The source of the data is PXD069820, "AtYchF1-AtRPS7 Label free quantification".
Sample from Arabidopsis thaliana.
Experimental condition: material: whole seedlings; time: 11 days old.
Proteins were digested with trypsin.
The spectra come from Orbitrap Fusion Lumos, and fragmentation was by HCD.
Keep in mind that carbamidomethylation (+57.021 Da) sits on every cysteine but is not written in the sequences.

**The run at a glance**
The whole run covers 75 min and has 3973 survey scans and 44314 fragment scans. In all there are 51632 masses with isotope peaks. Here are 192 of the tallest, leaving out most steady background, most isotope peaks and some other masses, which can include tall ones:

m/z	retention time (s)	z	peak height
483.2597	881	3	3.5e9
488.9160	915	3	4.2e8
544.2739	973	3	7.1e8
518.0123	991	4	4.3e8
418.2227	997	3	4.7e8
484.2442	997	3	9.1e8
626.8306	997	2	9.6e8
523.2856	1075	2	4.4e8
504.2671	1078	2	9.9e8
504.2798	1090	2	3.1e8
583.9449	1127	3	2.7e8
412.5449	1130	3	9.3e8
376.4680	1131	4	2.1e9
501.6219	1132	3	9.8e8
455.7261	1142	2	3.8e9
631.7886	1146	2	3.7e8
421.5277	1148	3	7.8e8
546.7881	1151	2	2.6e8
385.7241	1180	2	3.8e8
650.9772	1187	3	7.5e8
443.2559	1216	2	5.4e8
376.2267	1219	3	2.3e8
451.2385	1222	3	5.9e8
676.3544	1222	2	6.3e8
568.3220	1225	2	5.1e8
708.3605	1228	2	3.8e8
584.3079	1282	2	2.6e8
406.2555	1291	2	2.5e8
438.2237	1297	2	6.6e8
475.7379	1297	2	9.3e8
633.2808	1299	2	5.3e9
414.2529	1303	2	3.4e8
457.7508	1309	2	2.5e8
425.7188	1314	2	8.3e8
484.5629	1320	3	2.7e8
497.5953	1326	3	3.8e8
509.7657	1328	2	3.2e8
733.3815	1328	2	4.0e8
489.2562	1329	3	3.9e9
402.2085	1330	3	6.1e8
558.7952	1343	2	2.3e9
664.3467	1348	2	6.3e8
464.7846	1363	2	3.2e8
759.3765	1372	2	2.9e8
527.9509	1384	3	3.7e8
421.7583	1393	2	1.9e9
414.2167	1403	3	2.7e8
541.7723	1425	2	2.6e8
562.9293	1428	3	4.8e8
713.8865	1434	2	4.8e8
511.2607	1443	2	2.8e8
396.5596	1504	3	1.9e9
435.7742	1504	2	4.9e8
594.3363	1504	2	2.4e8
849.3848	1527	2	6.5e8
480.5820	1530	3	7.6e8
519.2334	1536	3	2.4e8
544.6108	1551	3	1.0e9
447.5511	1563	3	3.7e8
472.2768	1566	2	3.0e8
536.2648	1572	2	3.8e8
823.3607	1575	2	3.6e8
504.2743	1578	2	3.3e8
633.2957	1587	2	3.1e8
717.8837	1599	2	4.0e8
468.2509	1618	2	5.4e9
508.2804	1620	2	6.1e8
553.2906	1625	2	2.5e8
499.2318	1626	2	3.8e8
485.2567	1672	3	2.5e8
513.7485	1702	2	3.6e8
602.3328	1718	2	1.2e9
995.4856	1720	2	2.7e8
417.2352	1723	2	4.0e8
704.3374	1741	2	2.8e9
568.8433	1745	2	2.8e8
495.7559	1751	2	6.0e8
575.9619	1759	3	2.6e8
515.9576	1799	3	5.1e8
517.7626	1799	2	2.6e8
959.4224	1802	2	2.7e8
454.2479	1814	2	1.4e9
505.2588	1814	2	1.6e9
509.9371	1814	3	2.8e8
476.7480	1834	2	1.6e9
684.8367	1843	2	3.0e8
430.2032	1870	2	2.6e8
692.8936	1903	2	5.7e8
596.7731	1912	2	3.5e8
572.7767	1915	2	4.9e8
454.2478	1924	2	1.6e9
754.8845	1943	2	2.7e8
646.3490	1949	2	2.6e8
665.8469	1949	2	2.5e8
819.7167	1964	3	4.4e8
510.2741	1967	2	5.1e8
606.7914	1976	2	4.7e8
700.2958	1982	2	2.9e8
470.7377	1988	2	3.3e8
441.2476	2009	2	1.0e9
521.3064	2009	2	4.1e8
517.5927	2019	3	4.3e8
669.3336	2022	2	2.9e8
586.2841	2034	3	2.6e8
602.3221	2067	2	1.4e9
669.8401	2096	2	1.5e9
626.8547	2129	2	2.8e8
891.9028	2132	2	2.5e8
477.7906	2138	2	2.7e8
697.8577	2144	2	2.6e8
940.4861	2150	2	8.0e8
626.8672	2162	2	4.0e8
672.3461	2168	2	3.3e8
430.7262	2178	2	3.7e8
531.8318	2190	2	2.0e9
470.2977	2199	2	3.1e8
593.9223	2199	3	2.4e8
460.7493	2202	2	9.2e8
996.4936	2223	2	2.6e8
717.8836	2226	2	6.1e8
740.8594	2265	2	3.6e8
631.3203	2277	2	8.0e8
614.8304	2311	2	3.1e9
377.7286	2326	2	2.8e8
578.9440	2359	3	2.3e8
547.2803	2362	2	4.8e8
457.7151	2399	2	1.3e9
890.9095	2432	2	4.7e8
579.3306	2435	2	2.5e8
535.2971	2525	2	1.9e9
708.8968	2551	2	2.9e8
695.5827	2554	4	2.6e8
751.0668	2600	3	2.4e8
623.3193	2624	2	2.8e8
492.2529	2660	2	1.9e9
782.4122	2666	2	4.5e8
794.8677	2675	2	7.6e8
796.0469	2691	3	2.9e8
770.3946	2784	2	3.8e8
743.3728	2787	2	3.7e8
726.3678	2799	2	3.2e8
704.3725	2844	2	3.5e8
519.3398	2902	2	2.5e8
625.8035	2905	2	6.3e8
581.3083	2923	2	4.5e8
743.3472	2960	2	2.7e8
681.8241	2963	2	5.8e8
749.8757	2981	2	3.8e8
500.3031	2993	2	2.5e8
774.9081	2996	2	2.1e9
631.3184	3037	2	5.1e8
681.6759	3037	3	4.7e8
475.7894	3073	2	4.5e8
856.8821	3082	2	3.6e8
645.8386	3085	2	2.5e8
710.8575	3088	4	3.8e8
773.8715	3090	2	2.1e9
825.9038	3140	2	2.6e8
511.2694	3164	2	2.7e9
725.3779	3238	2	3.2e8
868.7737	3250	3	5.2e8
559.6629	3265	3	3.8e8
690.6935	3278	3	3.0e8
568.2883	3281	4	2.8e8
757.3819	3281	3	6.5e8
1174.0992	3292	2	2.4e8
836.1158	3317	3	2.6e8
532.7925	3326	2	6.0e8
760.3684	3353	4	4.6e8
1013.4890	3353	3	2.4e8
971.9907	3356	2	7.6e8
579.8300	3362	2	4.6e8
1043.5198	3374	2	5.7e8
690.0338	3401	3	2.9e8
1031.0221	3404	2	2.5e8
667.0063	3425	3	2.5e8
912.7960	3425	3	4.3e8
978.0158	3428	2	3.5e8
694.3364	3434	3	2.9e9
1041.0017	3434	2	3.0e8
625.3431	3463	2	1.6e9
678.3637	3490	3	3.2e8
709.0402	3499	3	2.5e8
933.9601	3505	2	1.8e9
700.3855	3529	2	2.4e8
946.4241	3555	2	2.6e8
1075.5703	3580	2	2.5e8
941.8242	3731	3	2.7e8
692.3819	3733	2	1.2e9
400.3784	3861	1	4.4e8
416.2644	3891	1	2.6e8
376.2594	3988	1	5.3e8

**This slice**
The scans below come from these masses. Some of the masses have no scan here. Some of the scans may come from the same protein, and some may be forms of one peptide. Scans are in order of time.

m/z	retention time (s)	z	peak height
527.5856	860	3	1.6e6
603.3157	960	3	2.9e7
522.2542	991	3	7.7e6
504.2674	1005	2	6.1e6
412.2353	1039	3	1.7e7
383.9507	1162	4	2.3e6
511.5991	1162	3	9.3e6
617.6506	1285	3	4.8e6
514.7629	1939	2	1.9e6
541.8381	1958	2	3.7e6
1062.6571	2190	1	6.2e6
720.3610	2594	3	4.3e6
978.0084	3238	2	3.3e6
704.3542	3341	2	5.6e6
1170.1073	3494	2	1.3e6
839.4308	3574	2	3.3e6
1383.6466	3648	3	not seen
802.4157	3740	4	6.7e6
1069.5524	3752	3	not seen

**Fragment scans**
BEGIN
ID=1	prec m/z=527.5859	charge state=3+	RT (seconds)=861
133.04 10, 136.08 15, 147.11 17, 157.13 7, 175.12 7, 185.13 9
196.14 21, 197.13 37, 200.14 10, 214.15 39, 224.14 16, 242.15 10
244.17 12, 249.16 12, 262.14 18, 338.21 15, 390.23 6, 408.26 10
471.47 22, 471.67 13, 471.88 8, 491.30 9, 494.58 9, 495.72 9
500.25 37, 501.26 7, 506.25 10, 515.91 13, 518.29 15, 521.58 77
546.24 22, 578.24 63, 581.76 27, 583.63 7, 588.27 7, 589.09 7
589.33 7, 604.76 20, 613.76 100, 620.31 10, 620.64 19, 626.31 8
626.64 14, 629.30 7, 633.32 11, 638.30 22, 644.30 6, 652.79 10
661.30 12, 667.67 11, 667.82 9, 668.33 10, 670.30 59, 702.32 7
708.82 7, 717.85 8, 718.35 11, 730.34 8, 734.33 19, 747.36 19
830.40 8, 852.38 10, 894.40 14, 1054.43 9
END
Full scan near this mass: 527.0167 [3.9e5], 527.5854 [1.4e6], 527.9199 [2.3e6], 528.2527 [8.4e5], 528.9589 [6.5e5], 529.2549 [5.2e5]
Ions assigned:
| m/z | ion |
|---|---|
| 147.11 | y1 +K |
| 262.14 | y2 +D |
| 390.23 | y3 +K |
| 518.29 | y4 +Q |
| 633.32 | y5 +D |
| 747.36 | y6 +N |
| 894.40 | y7 +M(ox) |
| 1054.43 | y8 +C |
| 578.24 | y9++ +T |
| 613.76 | y10++ +A |
| 670.30 | y11++ +I |
| 242.15 | b2 +QI |
| 501.26 | y4-NH3 |
| 730.34 | y6-NH3 |
| 830.40 | y7-CH4SO |
| 546.24 | y9-CH4SO++ |
| 581.76 | y10-CH4SO++ |
| 604.76 | y10-H2O++ |
| 638.30 | y11-CH4SO++ |
| 661.30 | y11-H2O++ |
| 717.85 | y12-H2O++ |
| 224.14 | b2-H2O |
| 338.21 | b3-NH3 |
| 408.26 | b4-H2O |
| 708.82 | b12-H2O++ |
| 214.15 | a2 |
| 506.25 | parent-CH4SO+++ |
| 521.58 | parent-H2O+++ |
| 157.13 | IA-CO internal |
| 185.13 | IA internal |
| 133.04 | immonium C(cam) |
| 718.35 | y12-H2O++ 13C |
Putative peptide: QIIATCM(ox)NDQKDK - high

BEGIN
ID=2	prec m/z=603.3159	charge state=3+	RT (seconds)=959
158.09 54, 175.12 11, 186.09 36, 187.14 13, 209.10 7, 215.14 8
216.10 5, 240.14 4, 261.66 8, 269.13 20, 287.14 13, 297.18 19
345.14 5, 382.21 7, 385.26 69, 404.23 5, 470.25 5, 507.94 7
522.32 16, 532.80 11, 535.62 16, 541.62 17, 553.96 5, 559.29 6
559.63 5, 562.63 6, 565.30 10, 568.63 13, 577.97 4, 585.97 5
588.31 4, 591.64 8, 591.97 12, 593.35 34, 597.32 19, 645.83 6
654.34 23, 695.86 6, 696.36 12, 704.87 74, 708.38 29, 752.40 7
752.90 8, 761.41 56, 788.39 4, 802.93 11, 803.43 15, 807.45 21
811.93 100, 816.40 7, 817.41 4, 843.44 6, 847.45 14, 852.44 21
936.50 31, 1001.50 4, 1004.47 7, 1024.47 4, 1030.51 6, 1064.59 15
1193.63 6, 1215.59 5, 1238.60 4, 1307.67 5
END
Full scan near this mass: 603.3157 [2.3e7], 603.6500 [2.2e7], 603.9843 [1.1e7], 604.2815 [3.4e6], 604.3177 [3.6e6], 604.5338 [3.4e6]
Ions assigned:
| m/z | ion |
|---|---|
| 175.12 | y1 +R |
| 385.26 | y3 +PI |
| 522.32 | y4 +H |
| 261.66 | y4++ |
| 593.35 | y5 +A |
| 297.18 | y5++ |
| 708.38 | y6 +D |
| 807.45 | y7 +V |
| 404.23 | y7++ |
| 936.50 | y8 +E |
| 1064.59 | y9 +K |
| 532.80 | y9++ |
| 1193.63 | y10 +E |
| 597.32 | y10++ |
| 1307.67 | y11 +N |
| 654.34 | y11++ |
| 704.87 | y12++ +T |
| 761.41 | y13++ +L |
| 507.94 | y13+++ |
| 811.93 | y14++ +T |
| 541.62 | y14+++ |
| 847.45 | y15++ +A |
| 565.30 | y15+++ |
| 186.09 | b2 +NA |
| 287.14 | b3 +T |
| 1001.50 | b9 |
| 1215.59 | b11 +VD |
| 817.41 | b15++ |
| 588.31 | y10-H2O++ |
| 645.83 | y11-NH3++ |
| 695.86 | y12-H2O++ |
| 696.36 | y12-NH3++ |
| 752.40 | y13-H2O++ |
| 752.90 | y13-NH3++ |
| 802.93 | y14-H2O++ |
| 803.43 | y14-NH3++ |
| 269.13 | b3-H2O |
| 382.21 | b4-H2O |
| 158.09 | a2 |
| 187.14 | TL-CO internal |
| 209.10 | AH internal |
| 215.14 | TL internal |
| 216.10 | TN internal |
| 345.14 | TNE internal |
Putative peptide: NATLTNEKEVDAHPIR - low; alternatively NATLTNEKEVDAHPLR - low

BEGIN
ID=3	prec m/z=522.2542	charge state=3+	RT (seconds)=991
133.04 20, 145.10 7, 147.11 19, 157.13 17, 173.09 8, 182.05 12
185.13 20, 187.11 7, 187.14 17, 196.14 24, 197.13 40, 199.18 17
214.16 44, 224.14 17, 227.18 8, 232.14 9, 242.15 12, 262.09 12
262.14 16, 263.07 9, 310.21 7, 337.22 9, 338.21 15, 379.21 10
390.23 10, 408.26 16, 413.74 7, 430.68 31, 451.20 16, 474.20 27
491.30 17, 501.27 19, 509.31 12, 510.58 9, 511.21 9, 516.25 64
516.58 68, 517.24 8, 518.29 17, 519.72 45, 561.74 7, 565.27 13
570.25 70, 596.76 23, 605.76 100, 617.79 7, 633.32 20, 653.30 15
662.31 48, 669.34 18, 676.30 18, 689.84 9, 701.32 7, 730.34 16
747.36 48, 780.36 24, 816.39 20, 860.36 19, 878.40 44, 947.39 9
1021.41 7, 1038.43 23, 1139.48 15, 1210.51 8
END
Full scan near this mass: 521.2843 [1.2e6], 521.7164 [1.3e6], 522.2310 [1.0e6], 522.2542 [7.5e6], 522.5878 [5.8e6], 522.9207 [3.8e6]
Against scan 1, this peptide measures about 16.00 Da lighter. Recurring here: scan 1's b2, y1, y2, y3, y4, y5 and y6. Shifted by that mass, divided by the ion's charge: that scan's y7 to 878.40, y8 to 1038.43, y9++ to 570.25, y10++ to 605.76, y11++ to 662.31.
Ions assigned:
| m/z | ion |
|---|---|
| 147.11 | y1 +K |
| 262.14 | y2 +D |
| 390.23 | y3 +K |
| 518.29 | y4 +Q |
| 633.32 | y5 +D |
| 747.36 | y6 +N |
| 878.40 | y7 +M |
| 1038.43 | y8 +C |
| 519.72 | y8++ |
| 1139.48 | y9 +T |
| 570.25 | y9++ |
| 1210.51 | y10 +A |
| 605.76 | y10++ |
| 662.31 | y11++ +I |
| 242.15 | b2 +QI |
| 187.11 | y3-NH3++ |
| 501.27 | y4-NH3 |
| 730.34 | y6-NH3 |
| 1021.41 | y8-NH3 |
| 511.21 | y8-NH3++ |
| 561.74 | y9-NH3++ |
| 596.76 | y10-H2O++ |
| 653.30 | y11-H2O++ |
| 224.14 | b2-H2O |
| 337.22 | b3-H2O |
| 338.21 | b3-NH3 |
| 408.26 | b4-H2O |
| 509.31 | b5-H2O |
| 669.34 | b6-H2O |
| 214.16 | a2 |
| 516.25 | parent-H2O+++ |
| 145.10 | AT-CO internal |
| 157.13 | IA-CO internal |
| 173.09 | AT internal |
| 185.13 | IA internal |
| 199.18 | II-CO internal |
| 227.18 | II internal |
| 262.09 | TC internal |
| 133.04 | immonium C(cam) |
| 516.58 | parent-H2O+++ 13C |
Putative peptide: QIIATCMNDQKDK - high

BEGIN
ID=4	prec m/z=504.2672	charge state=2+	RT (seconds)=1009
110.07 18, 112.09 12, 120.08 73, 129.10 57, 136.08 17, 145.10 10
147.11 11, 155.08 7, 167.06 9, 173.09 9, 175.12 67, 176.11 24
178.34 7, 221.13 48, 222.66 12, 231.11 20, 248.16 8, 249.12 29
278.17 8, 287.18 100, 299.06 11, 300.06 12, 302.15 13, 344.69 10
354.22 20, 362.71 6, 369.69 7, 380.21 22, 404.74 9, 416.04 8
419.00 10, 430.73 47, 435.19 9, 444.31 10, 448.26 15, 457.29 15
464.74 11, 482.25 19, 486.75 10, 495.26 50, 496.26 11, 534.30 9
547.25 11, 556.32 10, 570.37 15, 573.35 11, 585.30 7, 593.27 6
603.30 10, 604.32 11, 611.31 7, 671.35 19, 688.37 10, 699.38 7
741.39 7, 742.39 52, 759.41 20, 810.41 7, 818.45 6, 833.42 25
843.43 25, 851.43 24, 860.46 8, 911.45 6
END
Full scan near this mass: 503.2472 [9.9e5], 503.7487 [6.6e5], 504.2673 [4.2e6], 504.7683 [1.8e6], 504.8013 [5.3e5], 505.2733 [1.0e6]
Ions assigned:
| m/z | ion |
|---|---|
| 175.12 | y1 +R |
| 444.31 | y3 +LR |
| 573.35 | y4 +E |
| 287.18 | y4++ |
| 688.37 | y5 +D |
| 344.69 | y5++ |
| 759.41 | y6 +A |
| 380.21 | y6++ |
| 860.46 | y7 +T |
| 430.73 | y7++ |
| 249.12 | b2 +FT |
| 435.19 | b4 +AD |
| 833.42 | b7 +ELR |
| 556.32 | y4-NH3 |
| 278.17 | y4-H2O++ |
| 671.35 | y5-NH3 |
| 741.39 | y6-H2O |
| 742.39 | y6-NH3 |
| 843.43 | y7-NH3 |
| 231.11 | b2-H2O |
| 302.15 | b3-H2O |
| 221.13 | a2 |
| 495.26 | parent-H2O++ |
| 145.10 | TA-CO internal |
| 155.08 | TA-H2O internal |
| 173.09 | TA internal |
| 112.09 | immonium R-NH3 |
| 120.08 | immonium F |
Putative peptide: FTADELRR - high

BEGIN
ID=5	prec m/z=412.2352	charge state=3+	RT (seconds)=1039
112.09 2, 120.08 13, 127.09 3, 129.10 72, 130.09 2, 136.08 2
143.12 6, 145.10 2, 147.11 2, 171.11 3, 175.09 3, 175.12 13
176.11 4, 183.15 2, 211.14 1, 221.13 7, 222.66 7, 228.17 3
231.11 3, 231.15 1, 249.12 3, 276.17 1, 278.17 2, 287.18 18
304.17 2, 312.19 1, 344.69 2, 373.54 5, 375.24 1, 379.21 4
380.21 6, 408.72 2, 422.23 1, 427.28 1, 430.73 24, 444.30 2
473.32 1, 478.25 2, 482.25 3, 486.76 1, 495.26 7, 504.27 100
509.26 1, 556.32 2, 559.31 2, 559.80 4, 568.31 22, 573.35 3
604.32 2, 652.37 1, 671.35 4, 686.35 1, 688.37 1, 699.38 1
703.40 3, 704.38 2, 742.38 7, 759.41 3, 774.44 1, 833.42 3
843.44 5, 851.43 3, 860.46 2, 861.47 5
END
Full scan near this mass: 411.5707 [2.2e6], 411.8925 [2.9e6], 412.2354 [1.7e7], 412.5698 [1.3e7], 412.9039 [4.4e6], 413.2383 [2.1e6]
Compared with scan 4, the neutral mass is about 227.16 Da heavier. The peaks in common include scan 4's y4, y4++, y5, y5++, y6, y6++, y7 and y7++.
Ions assigned:
| m/z | ion |
|---|---|
| 175.12 | y1 +R |
| 444.30 | y3 +LR |
| 222.66 | y3++ |
| 573.35 | y4 +E |
| 287.18 | y4++ |
| 688.37 | y5 +D |
| 344.69 | y5++ |
| 759.41 | y6 +A |
| 380.21 | y6++ |
| 860.46 | y7 +T |
| 430.73 | y7++ |
| 504.27 | y8++ +F |
| 568.31 | y9++ +K |
| 379.21 | y9+++ |
| 228.17 | b2 +VK |
| 375.24 | b3 +F |
| 427.28 | y3-NH3 |
| 556.32 | y4-NH3 |
| 278.17 | y4-H2O++ |
| 671.35 | y5-NH3 |
| 742.38 | y6-NH3 |
| 843.44 | y7-NH3 |
| 495.26 | y8-H2O++ |
| 559.31 | y9-H2O++ |
| 559.80 | y9-NH3++ |
| 211.14 | b2-NH3 |
| 221.13 | FT-CO internal |
| 231.11 | FT-H2O internal |
| 249.12 | FT internal |
| 276.17 | KF internal |
| 112.09 | immonium R-NH3 |
| 120.08 | immonium F |
Putative peptide: VKFTADELRR - high

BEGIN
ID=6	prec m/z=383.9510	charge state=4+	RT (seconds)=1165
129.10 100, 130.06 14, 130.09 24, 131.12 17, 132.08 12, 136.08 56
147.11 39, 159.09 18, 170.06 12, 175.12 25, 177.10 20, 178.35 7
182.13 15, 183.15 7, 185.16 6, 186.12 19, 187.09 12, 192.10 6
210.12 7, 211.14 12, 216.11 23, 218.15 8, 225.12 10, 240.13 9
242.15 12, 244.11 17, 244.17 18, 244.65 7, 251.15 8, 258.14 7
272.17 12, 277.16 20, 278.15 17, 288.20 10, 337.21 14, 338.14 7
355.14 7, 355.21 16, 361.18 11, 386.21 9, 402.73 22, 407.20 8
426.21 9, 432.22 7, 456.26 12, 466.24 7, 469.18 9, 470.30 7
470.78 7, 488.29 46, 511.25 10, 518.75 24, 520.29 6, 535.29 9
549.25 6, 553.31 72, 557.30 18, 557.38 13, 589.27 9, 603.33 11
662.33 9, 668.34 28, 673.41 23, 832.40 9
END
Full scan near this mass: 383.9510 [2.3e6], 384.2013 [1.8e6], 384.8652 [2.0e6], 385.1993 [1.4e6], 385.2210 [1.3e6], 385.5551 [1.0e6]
Ions assigned:
| m/z | ion |
|---|---|
| 147.11 | y1 +K |
| 278.15 | y2 +M |
| 488.29 | y4 +PL |
| 244.65 | y4++ |
| 673.41 | y6 +GK |
| 337.21 | y6++ |
| 402.73 | y7++ +M |
| 244.11 | b4++ |
| 129.10 | y1-H2O |
| 130.09 | y1-NH3 |
Putative peptide: NDEKELMGKPLMK - high

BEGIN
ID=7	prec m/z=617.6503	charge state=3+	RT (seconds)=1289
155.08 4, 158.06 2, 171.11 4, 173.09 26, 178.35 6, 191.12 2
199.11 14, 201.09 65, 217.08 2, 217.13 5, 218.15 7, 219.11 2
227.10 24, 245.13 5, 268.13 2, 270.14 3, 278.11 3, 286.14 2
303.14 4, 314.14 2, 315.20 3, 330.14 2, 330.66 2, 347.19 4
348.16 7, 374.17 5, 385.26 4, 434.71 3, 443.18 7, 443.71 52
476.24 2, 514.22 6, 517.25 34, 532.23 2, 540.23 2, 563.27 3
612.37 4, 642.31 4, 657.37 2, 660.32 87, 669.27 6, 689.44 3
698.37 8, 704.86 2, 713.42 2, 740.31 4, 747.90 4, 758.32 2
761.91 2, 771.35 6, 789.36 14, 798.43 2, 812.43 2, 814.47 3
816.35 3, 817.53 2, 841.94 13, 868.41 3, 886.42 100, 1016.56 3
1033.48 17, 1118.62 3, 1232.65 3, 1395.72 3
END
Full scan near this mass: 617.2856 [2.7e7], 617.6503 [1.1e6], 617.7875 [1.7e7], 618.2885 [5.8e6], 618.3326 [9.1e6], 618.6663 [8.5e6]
Ions assigned: no assignments
Putative peptide: no reliable match

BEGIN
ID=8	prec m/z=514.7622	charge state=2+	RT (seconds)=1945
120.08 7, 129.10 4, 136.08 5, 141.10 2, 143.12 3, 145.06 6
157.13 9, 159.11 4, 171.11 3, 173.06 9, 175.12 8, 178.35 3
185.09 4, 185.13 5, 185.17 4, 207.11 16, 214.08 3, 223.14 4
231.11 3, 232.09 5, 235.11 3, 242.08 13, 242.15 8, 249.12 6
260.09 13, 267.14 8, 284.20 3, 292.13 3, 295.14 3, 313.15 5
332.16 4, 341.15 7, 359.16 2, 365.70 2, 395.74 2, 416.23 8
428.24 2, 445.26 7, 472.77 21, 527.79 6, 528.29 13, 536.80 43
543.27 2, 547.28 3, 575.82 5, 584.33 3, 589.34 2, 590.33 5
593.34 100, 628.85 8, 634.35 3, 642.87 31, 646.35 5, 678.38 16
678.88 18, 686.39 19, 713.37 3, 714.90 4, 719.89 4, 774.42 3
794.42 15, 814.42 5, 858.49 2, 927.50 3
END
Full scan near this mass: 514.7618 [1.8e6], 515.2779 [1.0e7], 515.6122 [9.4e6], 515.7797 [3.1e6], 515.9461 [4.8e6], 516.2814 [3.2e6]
Ions assigned:
| m/z | ion |
|---|---|
| 175.12 | y1 +R |
| 590.33 | y5 |
| 794.42 | y7 +GF |
| 235.11 | b2 +SF |
| 292.13 | b3 +G |
| 207.11 | a2 |
| 120.08 | immonium F |
Putative peptide: SFGFSSQLR - very low

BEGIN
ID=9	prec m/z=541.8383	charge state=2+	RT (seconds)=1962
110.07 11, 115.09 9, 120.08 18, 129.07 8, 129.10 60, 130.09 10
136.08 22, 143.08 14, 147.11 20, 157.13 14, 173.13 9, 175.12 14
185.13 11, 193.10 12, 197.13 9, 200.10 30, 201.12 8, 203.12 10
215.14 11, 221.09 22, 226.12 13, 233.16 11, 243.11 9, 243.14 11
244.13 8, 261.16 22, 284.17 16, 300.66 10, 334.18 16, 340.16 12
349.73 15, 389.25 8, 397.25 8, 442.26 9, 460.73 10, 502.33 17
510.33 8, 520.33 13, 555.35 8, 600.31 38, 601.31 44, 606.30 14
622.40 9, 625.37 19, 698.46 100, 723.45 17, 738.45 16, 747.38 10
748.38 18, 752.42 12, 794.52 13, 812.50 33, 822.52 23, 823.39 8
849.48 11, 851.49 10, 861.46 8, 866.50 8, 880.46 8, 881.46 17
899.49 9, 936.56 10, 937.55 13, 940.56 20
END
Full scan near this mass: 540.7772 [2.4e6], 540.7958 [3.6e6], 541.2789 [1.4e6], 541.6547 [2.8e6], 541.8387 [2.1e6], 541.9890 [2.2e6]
Ions assigned:
| m/z | ion |
|---|---|
| 147.11 | y1 +K |
| 261.16 | y2 +N |
| 622.40 | b5 |
| 723.45 | b6 +T |
| 822.52 | b7 +V |
| 936.56 | b8 +N |
| 130.09 | y1-NH3 |
| 244.13 | y2-NH3 |
| 129.10 | a1 |
| 794.52 | a7 |
Putative peptide: (carb)-IRPVLTVNK - very low

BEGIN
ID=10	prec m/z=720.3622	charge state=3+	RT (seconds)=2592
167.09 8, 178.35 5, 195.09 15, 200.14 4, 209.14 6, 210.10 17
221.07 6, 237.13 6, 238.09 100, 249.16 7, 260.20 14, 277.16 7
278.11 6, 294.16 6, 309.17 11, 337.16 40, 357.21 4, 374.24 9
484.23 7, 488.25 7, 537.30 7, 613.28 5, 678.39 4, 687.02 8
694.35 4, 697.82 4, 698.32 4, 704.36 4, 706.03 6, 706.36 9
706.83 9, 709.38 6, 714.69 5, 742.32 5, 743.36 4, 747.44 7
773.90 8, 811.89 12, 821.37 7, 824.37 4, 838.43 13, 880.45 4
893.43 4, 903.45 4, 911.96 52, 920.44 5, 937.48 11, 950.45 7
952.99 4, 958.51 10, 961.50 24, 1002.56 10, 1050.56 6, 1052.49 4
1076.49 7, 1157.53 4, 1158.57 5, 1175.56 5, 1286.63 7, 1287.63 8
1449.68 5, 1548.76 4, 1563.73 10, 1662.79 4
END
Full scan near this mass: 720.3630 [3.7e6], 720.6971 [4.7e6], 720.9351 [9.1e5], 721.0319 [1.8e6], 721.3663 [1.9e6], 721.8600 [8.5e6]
Ions assigned:
| m/z | ion |
|---|---|
| 260.20 | y2 +IK |
| 374.24 | y3 +N |
| 537.30 | y4 +Y |
| 747.44 | y6 +PL |
| 1002.56 | y9 +PGT |
| 709.38 | y12++ +MQR |
| 773.90 | y13++ +E |
| 838.43 | y14++ +E |
| 911.96 | y15++ +F |
| 961.50 | y16++ +V |
| 687.02 | y17+++ +H |
| 238.09 | b2 +(carb)-GH |
| 337.16 | b3 +V |
| 484.23 | b4 +F |
| 613.28 | b5 +E |
| 742.32 | b6 +E |
| 1157.53 | b9 +MQR |
| 706.83 | b12++ +PGT |
| 811.89 | b14++ +PL |
| 893.43 | b15++ +Y |
| 950.45 | b16++ +N |
| 357.21 | y3-NH3 |
| 903.45 | y15-NH3++ |
| 952.99 | y16-NH3++ |
| 697.82 | b12-H2O++ |
| 210.10 | a2 |
| 309.17 | a3 |
| 714.69 | parent-NH3+++ |
| 209.14 | HV-CO internal |
| 237.13 | HV internal |
| 249.16 | LY-CO internal |
| 277.16 | LY internal |
| 278.11 | YN internal |
| 488.25 | PLYN internal |
| 698.32 | b12-H2O++ 13C |
Putative peptide: (carb)-GHVFEEMQRPGTPLYNIK - medium

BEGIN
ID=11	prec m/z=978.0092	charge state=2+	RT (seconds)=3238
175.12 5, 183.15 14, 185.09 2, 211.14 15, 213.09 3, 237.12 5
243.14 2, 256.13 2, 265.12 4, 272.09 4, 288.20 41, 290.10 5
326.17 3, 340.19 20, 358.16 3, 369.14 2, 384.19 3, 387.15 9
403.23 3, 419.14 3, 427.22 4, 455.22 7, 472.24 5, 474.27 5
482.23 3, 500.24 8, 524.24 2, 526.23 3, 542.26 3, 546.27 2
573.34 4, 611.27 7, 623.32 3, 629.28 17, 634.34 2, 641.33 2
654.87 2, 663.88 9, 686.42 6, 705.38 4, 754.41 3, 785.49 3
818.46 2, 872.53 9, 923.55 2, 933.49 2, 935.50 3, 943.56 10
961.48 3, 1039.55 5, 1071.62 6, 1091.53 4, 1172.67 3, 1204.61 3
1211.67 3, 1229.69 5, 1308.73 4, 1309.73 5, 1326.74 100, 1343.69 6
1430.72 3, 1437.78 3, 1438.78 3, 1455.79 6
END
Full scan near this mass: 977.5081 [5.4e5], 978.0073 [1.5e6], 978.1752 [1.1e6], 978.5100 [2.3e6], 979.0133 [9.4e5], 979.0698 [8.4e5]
Ions assigned:
| m/z | ion |
|---|---|
| 175.12 | y1 +R |
| 288.20 | y2 +I |
| 403.23 | y3 +D |
| 474.27 | y4 +A |
| 573.34 | y5 +V |
| 686.42 | y6 +L |
| 785.49 | y7 +V |
| 872.53 | y8 +S |
| 943.56 | y9 +A |
| 1071.62 | y10 +Q |
| 1172.67 | y11 +T |
| 1229.69 | y12 +G |
| 1326.74 | y13 +P |
| 663.88 | y13++ |
| 1455.79 | y14 +E |
| 290.10 | b3 +SSD |
| 387.15 | b4 +P |
| 500.24 | b5 +L |
| 629.28 | b6 +E |
| 1211.67 | y12-H2O |
| 1308.73 | y13-H2O |
| 1309.73 | y13-NH3 |
| 654.87 | y13-H2O++ |
| 1437.78 | y14-H2O |
| 272.09 | b3-H2O |
| 369.14 | b4-H2O |
| 482.23 | b5-H2O |
| 611.27 | b6-H2O |
| 472.24 | a5 |
| 183.15 | PL-CO internal |
| 185.09 | DP-CO internal |
| 211.14 | PL internal |
| 213.09 | DP internal |
| 243.14 | LE internal |
| 256.13 | PGT internal |
| 326.17 | DPL internal |
| 340.19 | PLE internal |
| 384.19 | PGTQ internal |
| 542.26 | PGTQAS internal |
| 1438.78 | y14-H2O 13C |
Putative peptide: SSDPLEPGTQASVLVADIR - high

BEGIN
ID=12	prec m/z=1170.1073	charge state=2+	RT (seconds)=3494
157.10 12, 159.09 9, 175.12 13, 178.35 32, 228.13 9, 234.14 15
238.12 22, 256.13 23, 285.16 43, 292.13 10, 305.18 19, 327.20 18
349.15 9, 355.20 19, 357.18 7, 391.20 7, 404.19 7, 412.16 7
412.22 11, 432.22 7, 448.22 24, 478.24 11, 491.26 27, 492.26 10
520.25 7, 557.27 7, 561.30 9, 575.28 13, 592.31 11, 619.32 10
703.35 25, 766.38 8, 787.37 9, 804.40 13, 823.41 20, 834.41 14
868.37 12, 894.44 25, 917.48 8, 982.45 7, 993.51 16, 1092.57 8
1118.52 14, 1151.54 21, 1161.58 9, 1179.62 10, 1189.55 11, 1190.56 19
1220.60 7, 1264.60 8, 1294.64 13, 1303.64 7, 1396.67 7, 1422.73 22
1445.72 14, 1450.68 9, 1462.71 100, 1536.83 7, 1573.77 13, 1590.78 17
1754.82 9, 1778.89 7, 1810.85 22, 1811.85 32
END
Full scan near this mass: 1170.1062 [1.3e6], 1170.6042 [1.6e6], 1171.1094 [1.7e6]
Ions assigned:
| m/z | ion |
|---|---|
| 234.14 | y2 +SK |
| 305.18 | y3 +A |
| 491.26 | y4 +W |
| 619.32 | y5 +Q |
| 766.38 | y6 +F |
| 823.41 | y7 +G |
| 894.44 | y8 +A |
| 993.51 | y9 +V |
| 1092.57 | y10 +V |
| 1179.62 | y11 +S |
| 1294.64 | y12 +D |
| 1422.73 | y13 +K |
| 1778.89 | y16 +NEI |
| 157.10 | b2 +GV |
| 285.16 | b3 +Q |
| 448.22 | b4 +Y |
| 561.30 | b5 +L |
| 804.40 | b7 +NE |
| 917.48 | b8 +I |
| 703.35 | y13-NH3++ |
| 787.37 | b7-NH3 |
| 1161.58 | parent-NH3++ |
| 228.13 | VAG internal |
| 327.20 | VVAG internal |
| 357.18 | LNE internal |
| 391.20 | VQY internal |
| 404.19 | AGFQ internal |
| 159.09 | immonium W |
Putative peptide: GVQYLNEIKDSVVAGFQWASK - high

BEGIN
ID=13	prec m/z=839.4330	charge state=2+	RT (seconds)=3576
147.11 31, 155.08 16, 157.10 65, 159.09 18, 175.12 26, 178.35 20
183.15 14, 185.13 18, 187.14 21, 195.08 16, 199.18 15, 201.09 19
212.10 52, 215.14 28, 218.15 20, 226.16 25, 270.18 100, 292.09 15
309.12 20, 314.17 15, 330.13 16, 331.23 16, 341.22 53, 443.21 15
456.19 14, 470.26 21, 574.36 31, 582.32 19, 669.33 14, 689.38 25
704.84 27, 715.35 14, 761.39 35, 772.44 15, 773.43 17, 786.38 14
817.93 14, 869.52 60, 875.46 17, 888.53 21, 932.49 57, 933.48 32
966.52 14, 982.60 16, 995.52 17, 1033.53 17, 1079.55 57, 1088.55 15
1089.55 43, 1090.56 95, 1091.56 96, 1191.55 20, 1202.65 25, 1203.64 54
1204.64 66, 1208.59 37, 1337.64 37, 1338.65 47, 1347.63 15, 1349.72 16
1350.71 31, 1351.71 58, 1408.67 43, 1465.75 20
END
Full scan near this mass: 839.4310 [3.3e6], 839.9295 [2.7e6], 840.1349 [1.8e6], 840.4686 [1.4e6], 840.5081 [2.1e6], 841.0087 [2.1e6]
Ions assigned:
| m/z | ion |
|---|---|
| 147.11 | y1 +K |
| 218.15 | y2 +A |
| 331.23 | y3 +L |
| 574.36 | y5 +KD |
| 689.38 | y6 +D |
| 875.46 | y7 +W |
| 932.49 | y8 +G |
| 1079.55 | y9 +F |
| 1208.59 | y10 +E |
| 1337.64 | y11 +E |
| 669.33 | y11++ |
| 1408.67 | y12 +A |
| 704.84 | y12++ |
| 761.39 | y13++ +L |
| 157.10 | b1 +(carb)-I |
| 270.18 | b2 +L |
| 341.22 | b3 +A |
| 470.26 | b4 +E |
| 1347.63 | b11 |
| 314.17 | LAE internal |
| 330.13 | AEE internal |
| 443.21 | LAEE internal |
| 159.09 | immonium W |
| 1338.65 | y11 13C |
Putative peptide: (carb)-ILAEEFGWDKDLAK - fairly high

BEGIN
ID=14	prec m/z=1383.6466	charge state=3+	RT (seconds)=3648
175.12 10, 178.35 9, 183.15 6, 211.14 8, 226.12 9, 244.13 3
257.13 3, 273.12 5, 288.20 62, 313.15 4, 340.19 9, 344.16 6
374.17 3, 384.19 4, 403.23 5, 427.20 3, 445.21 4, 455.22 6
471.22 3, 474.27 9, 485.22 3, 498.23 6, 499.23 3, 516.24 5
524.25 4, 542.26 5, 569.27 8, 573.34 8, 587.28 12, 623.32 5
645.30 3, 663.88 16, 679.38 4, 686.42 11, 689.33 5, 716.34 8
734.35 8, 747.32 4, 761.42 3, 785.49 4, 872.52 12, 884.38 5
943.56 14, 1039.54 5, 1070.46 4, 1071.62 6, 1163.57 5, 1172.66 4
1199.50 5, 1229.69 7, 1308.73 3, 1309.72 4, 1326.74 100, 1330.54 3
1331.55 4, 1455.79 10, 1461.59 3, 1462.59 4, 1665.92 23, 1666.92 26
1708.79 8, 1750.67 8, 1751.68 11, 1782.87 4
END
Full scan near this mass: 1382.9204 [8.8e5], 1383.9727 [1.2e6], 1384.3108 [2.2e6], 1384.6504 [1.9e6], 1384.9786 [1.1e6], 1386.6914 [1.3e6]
Compared with scan 11, this peptide measures about 2193.91 Da heavier. The peaks in common include that scan's y8, y9, y10, y11, y12, y13, y13++ and y14.
Ions assigned:
| m/z | ion |
|---|---|
| 175.12 | y1 +R |
| 288.20 | y2 +I |
| 403.23 | y3 +D |
| 474.27 | y4 +A |
| 573.34 | y5 +V |
| 686.42 | y6 +L |
| 785.49 | y7 +V |
| 872.52 | y8 +S |
| 943.56 | y9 +A |
| 1071.62 | y10 +Q |
| 1172.66 | y11 +T |
| 1229.69 | y12 +G |
| 1326.74 | y13 +P |
| 663.88 | y13++ |
| 1455.79 | y14 +E |
| 1665.92 | y16 +PL |
| 244.13 | b3 +AAT |
| 516.24 | b6 +SGQ |
| 587.28 | b7 +A |
| 734.35 | b8 +F |
| 1308.73 | y13-H2O |
| 1309.72 | y13-NH3 |
| 226.12 | b3-H2O |
| 313.15 | b4-H2O |
| 498.23 | b6-H2O |
| 569.27 | b7-H2O |
| 716.34 | b8-H2O |
| 183.15 | PL-CO internal |
| 211.14 | PL internal |
| 257.13 | GQA internal |
| 273.12 | SGQ internal |
| 340.19 | PLE internal |
| 344.16 | SGQA internal |
| 374.17 | TSGQ internal |
| 384.19 | PGTQ internal |
| 485.22 | PQCV internal |
| 542.26 | PGTQAS internal |
| 747.32 | PQCVFD internal |
| 1666.92 | y16 13C |
Putative peptide: AATSGQAFPQCVFDHWEMMSSDPLEPGTQASVLVADIR - high

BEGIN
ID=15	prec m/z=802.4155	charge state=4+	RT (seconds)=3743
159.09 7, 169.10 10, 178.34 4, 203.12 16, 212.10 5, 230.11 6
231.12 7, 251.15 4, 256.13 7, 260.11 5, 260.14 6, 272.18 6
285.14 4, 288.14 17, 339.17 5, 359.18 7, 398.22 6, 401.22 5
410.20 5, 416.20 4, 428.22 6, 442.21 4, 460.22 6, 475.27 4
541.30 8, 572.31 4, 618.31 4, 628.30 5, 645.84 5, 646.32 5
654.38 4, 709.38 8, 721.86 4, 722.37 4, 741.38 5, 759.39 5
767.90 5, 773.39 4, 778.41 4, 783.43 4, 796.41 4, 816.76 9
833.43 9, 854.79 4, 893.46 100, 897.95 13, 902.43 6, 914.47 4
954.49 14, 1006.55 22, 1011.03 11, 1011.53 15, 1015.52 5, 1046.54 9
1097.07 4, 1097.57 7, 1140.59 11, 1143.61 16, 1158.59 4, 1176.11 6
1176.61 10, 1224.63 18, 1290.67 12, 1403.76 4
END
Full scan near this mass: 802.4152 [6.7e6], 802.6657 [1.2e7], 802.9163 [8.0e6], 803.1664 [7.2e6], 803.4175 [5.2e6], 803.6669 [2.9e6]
Ions assigned:
| m/z | ion |
|---|---|
| 475.27 | y4 |
| 709.38 | y6 +PH |
| 796.41 | y7 +S |
| 893.46 | y8 +P |
| 1006.55 | y9 +L |
| 1143.61 | y10 +H |
| 572.31 | y10++ |
| 1290.67 | y11 +F |
| 645.84 | y11++ |
| 1403.76 | y12 +I |
| 767.90 | y13++ +M |
| 833.43 | y14++ +M |
| 897.95 | y15++ +E |
| 954.49 | y16++ +L |
| 1011.03 | y17++ +L |
| 1046.54 | y18++ +A |
| 1097.07 | y19++ +T |
| 1140.59 | y20++ +S |
| 1176.11 | y21++ +A |
| 1224.63 | y22++ +P |
| 816.76 | y22+++ |
| 231.12 | b2 +VM |
| 359.18 | b3 +Q |
| 460.22 | b4 +T |
| 759.39 | b6 +WL |
| 442.21 | b4-H2O |
| 628.30 | b5-H2O |
| 741.38 | b6-H2O |
| 203.12 | a2 |
| 169.10 | PA internal |
| 212.10 | QT-H2O internal |
| 230.11 | QT internal |
| 251.15 | HL internal |
| 256.13 | PAS internal |
| 260.11 | MQ internal |
| 260.14 | TW-CO internal |
| 285.14 | FH internal |
| 288.14 | TW internal |
| 398.22 | IFH internal |
| 401.22 | TWL internal |
| 416.20 | QTW internal |
| 428.22 | PASTA internal |
| 541.30 | PASTAL internal |
| 159.09 | immonium W |
| 1011.53 | y17++ 13C |
| 1097.57 | y19++ 13C |
| 1176.61 | y21++ 13C |
Putative peptide: VMQTWLPASTALLEMMIFHLPSPHTAQR - high

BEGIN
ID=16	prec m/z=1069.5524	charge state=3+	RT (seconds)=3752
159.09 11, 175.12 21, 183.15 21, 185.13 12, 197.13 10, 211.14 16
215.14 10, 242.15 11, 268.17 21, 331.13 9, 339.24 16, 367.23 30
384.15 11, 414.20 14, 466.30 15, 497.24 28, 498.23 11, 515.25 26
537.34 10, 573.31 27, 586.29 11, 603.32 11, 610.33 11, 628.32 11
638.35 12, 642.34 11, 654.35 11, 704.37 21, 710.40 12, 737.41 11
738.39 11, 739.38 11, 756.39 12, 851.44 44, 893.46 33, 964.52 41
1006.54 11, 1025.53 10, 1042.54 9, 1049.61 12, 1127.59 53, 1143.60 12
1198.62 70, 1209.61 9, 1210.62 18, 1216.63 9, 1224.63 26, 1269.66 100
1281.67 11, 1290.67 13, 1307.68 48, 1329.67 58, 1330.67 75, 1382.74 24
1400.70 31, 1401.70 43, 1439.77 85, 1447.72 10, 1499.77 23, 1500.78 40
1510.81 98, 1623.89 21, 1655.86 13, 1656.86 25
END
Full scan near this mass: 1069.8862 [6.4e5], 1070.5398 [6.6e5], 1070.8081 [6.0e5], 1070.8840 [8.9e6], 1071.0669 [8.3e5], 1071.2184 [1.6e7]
The same neutral mass as scan 15, at another charge and at about the same time. The peaks in common include scan 15's y8, y9, y10, y11 and y22++.
Ions assigned:
| m/z | ion |
|---|---|
| 175.12 | y1 +R |
| 893.46 | y8 |
| 1006.54 | y9 +L |
| 1143.60 | y10 +H |
| 1290.67 | y11 +F |
| 1224.63 | y22++ |
| 1281.67 | b12-H2O |
| 159.09 | immonium W |
Putative peptide: VMQTWLPASTALLEMMIFHLPSPHTAQR - low

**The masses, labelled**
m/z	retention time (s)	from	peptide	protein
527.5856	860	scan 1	QIIATCM(ox)NDQKDK	LOS1
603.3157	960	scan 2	NATLTNEKEVDAHPIR (I or L uncertain)	LOS1
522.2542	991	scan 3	QIIATCMNDQKDK	LOS1
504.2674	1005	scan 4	FTADELRR	LOS1
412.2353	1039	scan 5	VKFTADELRR	LOS1
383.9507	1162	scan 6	NDEKELMGKPLMK	LOS1
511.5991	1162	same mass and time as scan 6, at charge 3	NDEKELMGKPLMK	LOS1
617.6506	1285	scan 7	unknown	-
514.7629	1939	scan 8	SFGFSSQLR (only a guess)	LOS1, if the peptide is right
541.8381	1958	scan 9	(carb)-IRPVLTVNK (only a guess)	LOS1, if the peptide is right
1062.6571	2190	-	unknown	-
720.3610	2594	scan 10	(carb)-GHVFEEMQRPGTPLYNIK (uncertain)	LOS1, if the peptide is right
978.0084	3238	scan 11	SSDPLEPGTQASVLVADIR	LOS1
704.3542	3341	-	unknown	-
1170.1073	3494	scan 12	GVQYLNEIKDSVVAGFQWASK	LOS1
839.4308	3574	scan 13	(carb)-ILAEEFGWDKDLAK	LOS1
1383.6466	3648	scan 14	AATSGQAFPQCVFDHWEMMSSDPLEPGTQASVLVADIR	LOS1
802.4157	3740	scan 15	VMQTWLPASTALLEMMIFHLPSPHTAQR	LOS1
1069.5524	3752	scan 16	VMQTWLPASTALLEMMIFHLPSPHTAQR (uncertain)	LOS1, if the peptide is right

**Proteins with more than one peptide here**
- Scans 1, 2, 3, 4, 5, 6, 11, 12, 13, 14 and 15: 10 peptides of Elongation factor 2 (LOS1, Q9ASR1). These scans cover residues 2-11, 281-293, 307-319, 321-348, 464-479, 619-632, 653-673 and 787-824 of its 843 residues. Scans 8, 9, 10 and 16 may belong here too.